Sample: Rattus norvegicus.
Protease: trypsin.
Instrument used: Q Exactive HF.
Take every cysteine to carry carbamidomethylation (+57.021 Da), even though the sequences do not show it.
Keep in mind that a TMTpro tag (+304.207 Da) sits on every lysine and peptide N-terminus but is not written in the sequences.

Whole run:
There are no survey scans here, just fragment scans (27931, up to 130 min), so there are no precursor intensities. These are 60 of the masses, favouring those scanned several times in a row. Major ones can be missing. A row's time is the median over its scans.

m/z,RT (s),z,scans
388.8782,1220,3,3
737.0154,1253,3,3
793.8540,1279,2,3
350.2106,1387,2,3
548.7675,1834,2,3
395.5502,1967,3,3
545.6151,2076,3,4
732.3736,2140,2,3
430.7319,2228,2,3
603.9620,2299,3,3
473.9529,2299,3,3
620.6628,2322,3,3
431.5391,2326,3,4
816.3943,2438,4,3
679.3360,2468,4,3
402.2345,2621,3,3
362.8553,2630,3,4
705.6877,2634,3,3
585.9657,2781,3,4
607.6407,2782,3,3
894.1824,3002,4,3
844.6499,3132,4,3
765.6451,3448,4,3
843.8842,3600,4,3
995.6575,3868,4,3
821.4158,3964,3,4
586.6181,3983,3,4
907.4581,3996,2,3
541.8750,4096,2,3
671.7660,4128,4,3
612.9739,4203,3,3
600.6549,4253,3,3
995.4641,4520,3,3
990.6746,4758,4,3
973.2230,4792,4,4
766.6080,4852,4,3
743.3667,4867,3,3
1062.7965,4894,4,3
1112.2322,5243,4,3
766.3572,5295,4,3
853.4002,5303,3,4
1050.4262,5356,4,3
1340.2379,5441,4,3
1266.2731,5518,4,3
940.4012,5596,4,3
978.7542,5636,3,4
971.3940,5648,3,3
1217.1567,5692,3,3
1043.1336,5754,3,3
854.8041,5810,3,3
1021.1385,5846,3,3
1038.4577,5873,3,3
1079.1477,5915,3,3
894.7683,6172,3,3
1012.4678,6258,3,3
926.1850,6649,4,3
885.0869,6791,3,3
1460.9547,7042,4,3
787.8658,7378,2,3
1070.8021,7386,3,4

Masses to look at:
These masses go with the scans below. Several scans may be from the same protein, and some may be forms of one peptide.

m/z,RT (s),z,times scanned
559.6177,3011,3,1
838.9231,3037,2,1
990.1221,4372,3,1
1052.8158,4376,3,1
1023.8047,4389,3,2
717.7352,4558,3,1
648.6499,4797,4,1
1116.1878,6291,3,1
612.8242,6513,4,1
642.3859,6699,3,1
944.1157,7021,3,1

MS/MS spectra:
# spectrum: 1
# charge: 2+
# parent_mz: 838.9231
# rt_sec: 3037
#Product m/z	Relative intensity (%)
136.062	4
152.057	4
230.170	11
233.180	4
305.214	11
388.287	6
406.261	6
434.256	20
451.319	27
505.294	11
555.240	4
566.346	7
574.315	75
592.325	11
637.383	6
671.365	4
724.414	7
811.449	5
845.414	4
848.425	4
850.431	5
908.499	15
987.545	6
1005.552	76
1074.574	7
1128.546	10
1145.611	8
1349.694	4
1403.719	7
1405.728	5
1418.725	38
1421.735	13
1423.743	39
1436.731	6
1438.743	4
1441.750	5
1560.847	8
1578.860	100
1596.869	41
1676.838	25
Fragment ions: [(451.319, "y_1"), (566.346, "y_2"), (637.383, "y_3"), (724.414, "y_4"), (811.449, "y_5"), (908.499, "y_6"), (1005.552, "y_7"), (434.256, "b_1"), (505.294, "b_2"), (987.545, "y_7-H2O"), (1074.574, "y_8-H3PO4"), (1145.611, "y_9-H3PO4"), (574.315, "b_3-H3PO4"), (671.365, "b_4-H3PO4"), (1128.546, "b_9-H3PO4"), (406.261, "a_1"), (1676.838, "parent"), (555.240, "internal PPSSAD"), (305.214, "cleaved tag")]
Putative peptide: EAS[Phospho]PPSSADK (prob. 0.99)
From: Microtubule-associated protein 2 (Map2, P15146)

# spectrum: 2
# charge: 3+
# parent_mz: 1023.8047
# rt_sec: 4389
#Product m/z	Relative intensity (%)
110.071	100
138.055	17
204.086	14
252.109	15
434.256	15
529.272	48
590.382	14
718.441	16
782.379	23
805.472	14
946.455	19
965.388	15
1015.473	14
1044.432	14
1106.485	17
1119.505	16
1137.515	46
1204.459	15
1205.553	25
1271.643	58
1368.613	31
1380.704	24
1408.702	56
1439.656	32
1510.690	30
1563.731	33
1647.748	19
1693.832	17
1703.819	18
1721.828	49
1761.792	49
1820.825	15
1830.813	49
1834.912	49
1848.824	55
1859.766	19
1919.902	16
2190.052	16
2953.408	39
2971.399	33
Fragment ions: [(529.272, "y_4"), (590.382, "b_3"), (718.441, "b_4"), (805.472, "b_5"), (1271.643, "b_9"), (1408.702, "b_10"), (1721.828, "b_13"), (1834.912, "b_14"), (2190.052, "b_17"), (782.379, "y_7-H3PO4"), (1137.515, "y_10-H3PO4"), (1563.731, "y_14-H3PO4"), (1703.819, "b_13-H2O"), (1380.704, "a_10"), (1693.832, "a_13"), (110.071, "imm(H)")]
Putative peptide: TLAQSYTSDHPSELPEEPSS[Phospho]PQER (prob. 0.75); alternatively TLAQSYTSDHPSELPEEPS[Phospho]SPQER (prob. 0.15)
The fragments leave the site open.
From: Microtubule-associated protein 2 (Map2, P15146)

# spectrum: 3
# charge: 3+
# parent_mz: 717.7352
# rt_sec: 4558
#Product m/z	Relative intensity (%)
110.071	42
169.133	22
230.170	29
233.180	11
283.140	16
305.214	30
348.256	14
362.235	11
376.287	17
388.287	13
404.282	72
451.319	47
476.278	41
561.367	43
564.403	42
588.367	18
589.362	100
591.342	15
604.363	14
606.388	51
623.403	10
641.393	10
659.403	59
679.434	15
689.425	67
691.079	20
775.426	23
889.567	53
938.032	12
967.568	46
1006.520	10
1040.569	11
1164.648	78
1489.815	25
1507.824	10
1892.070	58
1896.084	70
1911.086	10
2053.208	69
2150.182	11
Fragment ions: [(451.319, "y_1"), (564.403, "y_2"), (679.434, "y_3"), (889.567, "y_5"), (967.568, "b_3"), (1164.648, "b_5-H3PO4"), (1489.815, "b_8-H3PO4"), (305.214, "cleaved tag")]
Putative peptide: KDDQS[Phospho]PLDIK (prob. 0.99)
From: Microtubule-associated protein 2 (Map2, P15146)

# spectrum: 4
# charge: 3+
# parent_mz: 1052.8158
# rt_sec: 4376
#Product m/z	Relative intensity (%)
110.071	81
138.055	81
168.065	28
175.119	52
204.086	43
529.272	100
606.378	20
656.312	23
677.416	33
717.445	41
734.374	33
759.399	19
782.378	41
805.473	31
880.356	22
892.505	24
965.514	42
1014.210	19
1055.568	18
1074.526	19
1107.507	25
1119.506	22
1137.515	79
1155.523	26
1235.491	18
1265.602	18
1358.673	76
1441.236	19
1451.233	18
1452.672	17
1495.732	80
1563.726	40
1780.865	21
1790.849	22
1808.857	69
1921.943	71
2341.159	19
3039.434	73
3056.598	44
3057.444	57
Fragment ions: [(175.119, "y_1"), (529.272, "y_4"), (880.356, "y_7"), (1235.491, "y_10"), (606.378, "b_3"), (677.416, "b_4"), (805.473, "b_5"), (892.505, "b_6"), (1055.568, "b_7"), (1358.673, "b_10"), (1495.732, "b_11"), (1808.857, "b_14"), (1921.943, "b_15"), (1074.526, "b_17(2+)"), (782.378, "y_7-H3PO4"), (1137.515, "y_10-H3PO4"), (1563.726, "y_14-H3PO4"), (1790.849, "b_14-H2O"), (1265.602, "b_21-H3PO4(2+)"), (1780.865, "a_14"), (110.071, "imm(H)")]
Putative peptide: STLAQSYTSDHPSELPEEPSS[Phospho]PQER (prob. 0.90); alternatively STLAQSYTSDHPSELPEEPS[Phospho]SPQER (prob. 0.10)
The fragments leave the site open.
From: Microtubule-associated protein 2 (Map2, P15146)

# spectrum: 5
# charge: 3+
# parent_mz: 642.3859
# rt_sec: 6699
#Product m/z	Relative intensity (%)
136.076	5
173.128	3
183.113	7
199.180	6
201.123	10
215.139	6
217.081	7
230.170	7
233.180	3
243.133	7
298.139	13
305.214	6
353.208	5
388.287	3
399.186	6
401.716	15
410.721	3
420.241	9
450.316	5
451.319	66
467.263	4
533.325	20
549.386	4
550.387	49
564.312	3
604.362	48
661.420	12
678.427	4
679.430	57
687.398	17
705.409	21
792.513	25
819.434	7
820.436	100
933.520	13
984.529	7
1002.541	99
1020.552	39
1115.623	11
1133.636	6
Fragment ions: [(451.319, "y_1"), (550.387, "y_2"), (679.430, "y_3"), (792.513, "y_4"), (420.241, "b_1"), (533.325, "b_2"), (604.362, "b_3"), (705.409, "b_4"), (820.436, "b_5"), (933.520, "b_6"), (1020.552, "b_7"), (1133.636, "b_8"), (661.420, "y_3-H2O"), (687.398, "b_4-H2O"), (1002.541, "b_7-H2O"), (1115.623, "b_8-H2O"), (173.128, "internal LS-CO"), (183.113, "internal LS-H2O"), (201.123, "internal LS"), (215.139, "internal IE-CO"), (217.081, "internal TD"), (243.133, "internal IE"), (305.214, "cleaved tag")]
Putative peptide: DLATDLSLIEVK (prob. 0.99)
From: Microtubule-associated protein 2 (Map2, P15146)

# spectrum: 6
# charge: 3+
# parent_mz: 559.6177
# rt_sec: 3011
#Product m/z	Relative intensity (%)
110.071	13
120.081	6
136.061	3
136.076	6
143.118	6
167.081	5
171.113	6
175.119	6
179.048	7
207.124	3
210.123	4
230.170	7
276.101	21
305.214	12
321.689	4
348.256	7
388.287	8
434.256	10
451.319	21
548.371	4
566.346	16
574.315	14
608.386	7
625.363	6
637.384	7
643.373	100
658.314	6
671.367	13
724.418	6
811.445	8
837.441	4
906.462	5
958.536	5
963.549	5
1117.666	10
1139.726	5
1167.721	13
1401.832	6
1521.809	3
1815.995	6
The same neutral mass as scan 1, at another charge and at about the same time. The peaks in common include that scan's b_1, y_1, y_2, y_3, y_4 and y_5.
Fragment ions: [(451.319, "y_1"), (566.346, "y_2"), (637.384, "y_3"), (724.418, "y_4"), (811.445, "y_5"), (434.256, "b_1"), (574.315, "b_3-H3PO4"), (671.367, "b_4-H3PO4"), (305.214, "cleaved tag")]
Putative peptide: EAS[Phospho]PPSSADK (prob. 0.99)
From: Microtubule-associated protein 2 (Map2, P15146)

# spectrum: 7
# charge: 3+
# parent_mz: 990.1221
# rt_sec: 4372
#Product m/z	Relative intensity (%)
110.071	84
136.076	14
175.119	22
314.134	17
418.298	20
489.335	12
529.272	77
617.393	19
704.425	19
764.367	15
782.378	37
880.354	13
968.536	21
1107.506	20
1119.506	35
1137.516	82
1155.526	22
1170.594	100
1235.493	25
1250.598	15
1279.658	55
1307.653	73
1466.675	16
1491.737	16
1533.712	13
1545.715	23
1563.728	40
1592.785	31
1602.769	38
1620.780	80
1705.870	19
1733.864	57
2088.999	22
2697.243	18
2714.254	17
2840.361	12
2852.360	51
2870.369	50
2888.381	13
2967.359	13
Compared with scan 4, this peptide measures about 188.08 Da lighter. Recurring here: scan 4's y_1, y_4, y_7 and y_10. Moved by the same mass: scan 4's b_3 to 418.298 (b_1 here), b_4 to 489.335 (b_2 here), b_5 to 617.393 (b_3 here), b_6 to 704.425 (b_4 here), b_10 to 1170.594 (b_8 here).
Fragment ions: [(175.119, "y_1"), (529.272, "y_4"), (880.354, "y_7"), (1235.493, "y_10"), (418.298, "b_1"), (489.335, "b_2"), (617.393, "b_3"), (704.425, "b_4"), (968.536, "b_6"), (1170.594, "b_8"), (1307.653, "b_9"), (1491.737, "b_11"), (1620.780, "b_12"), (1733.864, "b_13"), (2088.999, "b_16"), (782.378, "y_7-H3PO4"), (1137.516, "y_10-H3PO4"), (1250.598, "y_11-H3PO4"), (1466.675, "y_13-H3PO4"), (1563.728, "y_14-H3PO4"), (1602.769, "b_12-H2O"), (1279.658, "a_9"), (1592.785, "a_12"), (1705.870, "a_13"), (314.134, "internal PSE"), (110.071, "imm(H)"), (136.076, "imm(Y)")]
Putative peptide: LAQSYTSDHPSELPEEPSS[Phospho]PQER (prob. 0.90); alternatively LAQSYTSDHPSELPEEPS[Phospho]SPQER (prob. 0.10)
The fragments leave the site open.
From: Microtubule-associated protein 2 (Map2, P15146)

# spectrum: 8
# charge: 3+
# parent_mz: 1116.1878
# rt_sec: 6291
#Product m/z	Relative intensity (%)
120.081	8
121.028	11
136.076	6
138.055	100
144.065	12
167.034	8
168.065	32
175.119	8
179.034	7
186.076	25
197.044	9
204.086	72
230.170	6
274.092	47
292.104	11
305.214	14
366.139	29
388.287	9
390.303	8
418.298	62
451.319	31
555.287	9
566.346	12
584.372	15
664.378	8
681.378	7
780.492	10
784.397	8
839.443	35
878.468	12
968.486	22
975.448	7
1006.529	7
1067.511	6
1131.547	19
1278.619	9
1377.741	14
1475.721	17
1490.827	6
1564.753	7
Fragment ions: [(451.319, "y_1"), (566.346, "y_2"), (681.378, "y_3"), (839.443, "y_5"), (968.486, "y_6"), (1131.547, "y_7"), (1278.619, "y_8"), (418.298, "b_1"), (878.468, "b_5"), (1006.529, "b_6"), (1564.753, "b_11"), (584.372, "b_3-H3PO4"), (780.492, "b_5-H3PO4"), (390.303, "a_1"), (120.081, "imm(F)"), (136.076, "imm(Y)"), (305.214, "cleaved tag")]
Putative peptide: LPS[Phospho]PVQDSENLSGESGSFYEGTDDK (prob. 0.99)
From: Microtubule-associated protein 2 (Map2, P15146)

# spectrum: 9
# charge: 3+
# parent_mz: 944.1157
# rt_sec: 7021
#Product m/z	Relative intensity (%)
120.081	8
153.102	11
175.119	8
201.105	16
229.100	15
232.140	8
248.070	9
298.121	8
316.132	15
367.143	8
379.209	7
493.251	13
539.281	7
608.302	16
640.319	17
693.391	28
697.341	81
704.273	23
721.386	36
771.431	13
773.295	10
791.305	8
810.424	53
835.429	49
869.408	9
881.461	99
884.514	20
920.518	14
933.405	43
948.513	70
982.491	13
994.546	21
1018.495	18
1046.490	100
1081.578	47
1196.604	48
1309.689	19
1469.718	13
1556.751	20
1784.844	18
Fragment ions: [(175.119, "y_1"), (232.140, "y_2"), (379.209, "y_3"), (493.251, "y_4"), (640.319, "y_5"), (697.341, "y_6"), (810.424, "y_7"), (881.461, "y_8"), (994.546, "y_9"), (1081.578, "y_10"), (1196.604, "y_11"), (1309.689, "y_12"), (1469.718, "y_13"), (1556.751, "y_14"), (1784.844, "y_16"), (539.281, "b_2"), (933.405, "b_5"), (1046.490, "b_6"), (608.302, "b_3-H3PO4"), (721.386, "b_4-H3PO4"), (835.429, "b_5-H3PO4"), (869.408, "b_5-CH4SO"), (948.513, "b_6-H3PO4"), (982.491, "b_6-CH4SO"), (1018.495, "a_6"), (201.105, "internal PM-CO"), (229.100, "internal PM"), (248.070, "internal SC"), (298.121, "internal PMS-H2O"), (316.132, "internal PMS"), (704.273, "internal PMSCLD"), (120.081, "imm(F)")]
Putative peptide: SM[Oxidation]S[Phospho]INLPMSCLDSIALGFNFGR (prob. 0.95)
From: Microtubule-associated protein 2 (Map2, P15146)

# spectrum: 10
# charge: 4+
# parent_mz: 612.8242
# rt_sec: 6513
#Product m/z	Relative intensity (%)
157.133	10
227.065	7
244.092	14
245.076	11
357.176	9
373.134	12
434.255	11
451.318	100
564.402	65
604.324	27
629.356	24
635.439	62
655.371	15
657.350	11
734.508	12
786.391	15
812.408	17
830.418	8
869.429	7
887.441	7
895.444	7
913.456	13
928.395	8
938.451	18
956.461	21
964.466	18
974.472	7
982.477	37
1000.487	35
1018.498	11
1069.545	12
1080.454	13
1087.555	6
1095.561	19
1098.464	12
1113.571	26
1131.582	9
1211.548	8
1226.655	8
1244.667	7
Fragment ions: [(451.318, "y_1"), (564.402, "y_2"), (635.439, "y_3"), (734.508, "y_4"), (434.255, "b_1"), (928.395, "b_5"), (604.324, "b_3-H3PO4"), (830.418, "b_5-H3PO4"), (1018.498, "b_7-H3PO4"), (1098.464, "b_7-H2O"), (1131.582, "b_8-H3PO4"), (1211.548, "b_8-H2O"), (1244.667, "b_9-H3PO4"), (227.065, "internal DE-H2O"), (244.092, "internal QD"), (245.076, "internal DE"), (357.176, "internal IQD"), (373.134, "internal QDE")]
Putative peptide: ETS[Phospho]PETSLIQDEVALK (prob. 0.80); alternatively ET[Phospho]SPETSLIQDEVALK (prob. 0.15)
The fragments leave the site open.
From: Microtubule-associated protein 2 (Map2, P15146)

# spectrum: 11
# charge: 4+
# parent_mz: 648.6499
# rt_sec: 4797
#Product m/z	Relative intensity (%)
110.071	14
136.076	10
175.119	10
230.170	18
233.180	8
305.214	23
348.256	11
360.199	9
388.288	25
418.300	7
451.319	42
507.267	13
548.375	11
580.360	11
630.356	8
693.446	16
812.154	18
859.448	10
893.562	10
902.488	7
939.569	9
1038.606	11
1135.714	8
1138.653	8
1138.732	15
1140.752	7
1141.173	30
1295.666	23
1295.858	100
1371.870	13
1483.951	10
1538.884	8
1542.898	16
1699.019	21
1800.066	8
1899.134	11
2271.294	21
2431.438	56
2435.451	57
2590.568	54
Fragment ions: [(451.319, "y_1"), (580.360, "y_2"), (693.446, "y_3"), (893.562, "y_5"), (1038.606, "b_4"), (1699.019, "b_7"), (1800.066, "b_8"), (1899.134, "b_9"), (305.214, "cleaved tag")]
Putative peptide: KAN[Deamidated]DKLDTVLEK (prob. 0.95)
From: Microtubule-associated protein 2 (Map2, P15146)

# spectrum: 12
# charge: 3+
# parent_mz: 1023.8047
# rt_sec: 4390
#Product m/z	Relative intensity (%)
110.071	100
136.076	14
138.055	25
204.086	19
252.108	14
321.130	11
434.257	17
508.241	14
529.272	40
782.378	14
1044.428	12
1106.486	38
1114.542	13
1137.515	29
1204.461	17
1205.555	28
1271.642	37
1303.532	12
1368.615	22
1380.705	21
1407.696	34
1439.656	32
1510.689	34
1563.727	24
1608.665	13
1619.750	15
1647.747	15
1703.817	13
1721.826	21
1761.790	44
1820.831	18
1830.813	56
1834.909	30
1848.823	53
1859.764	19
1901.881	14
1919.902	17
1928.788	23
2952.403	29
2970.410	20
Compared with scan 4, the neutral mass is about 87.03 Da lighter. Recurring here: scan 4's y_4. Moved by the same mass: that scan's b_10 to 1271.642 (b_9 here), b_14 to 1721.826 (b_13 here), b_15 to 1834.909 (b_14 here).
Fragment ions: [(529.272, "y_4"), (1271.642, "b_9"), (1721.826, "b_13"), (1834.909, "b_14"), (782.378, "y_7-H3PO4"), (1137.515, "y_10-H3PO4"), (1563.727, "y_14-H3PO4"), (1703.817, "b_13-H2O"), (1439.656, "b_23-NH3(2+)"), (110.071, "imm(H)"), (136.076, "imm(Y)")]
Putative peptide: TLAQSYTSDHPSELPEEPSS[Phospho]PQER (prob. 0.70); alternatively TLAQSYTSDHPSELPEEPS[Phospho]SPQER (prob. 0.15)
The fragments leave the site open.
From: Microtubule-associated protein 2 (Map2, P15146)

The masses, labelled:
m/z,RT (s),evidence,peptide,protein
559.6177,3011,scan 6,EAS[Phospho]PPSSADK,Map2
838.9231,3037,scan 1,EAS[Phospho]PPSSADK,Map2
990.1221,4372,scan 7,LAQSYTSDHPSELPEEPSS[Phospho]PQER (site uncertain),Map2
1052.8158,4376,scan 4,STLAQSYTSDHPSELPEEPSS[Phospho]PQER (site uncertain),Map2
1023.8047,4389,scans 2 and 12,TLAQSYTSDHPSELPEEPSS[Phospho]PQER (site uncertain),Map2
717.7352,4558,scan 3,KDDQS[Phospho]PLDIK,Map2
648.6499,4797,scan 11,KAN[Deamidated]DKLDTVLEK,Map2
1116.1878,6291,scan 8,LPS[Phospho]PVQDSENLSGESGSFYEGTDDK,Map2
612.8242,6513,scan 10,ETS[Phospho]PETSLIQDEVALK (site uncertain),Map2
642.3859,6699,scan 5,DLATDLSLIEVK,Map2
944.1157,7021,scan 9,SM[Oxidation]S[Phospho]INLPMSCLDSIALGFNFGR,Map2

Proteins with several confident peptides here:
- Scans 1, 2, 3, 4, 5, 6, 7, 8, 9, 10, 11 and 12: 10 peptides of Microtubule-associated protein 2 (Map2, P15146). These scans cover residues 637-661, 702-723, 882-906, 910-921, 937-946, 958-969, 1047-1056 and 1160-1175 of its 1861 residues.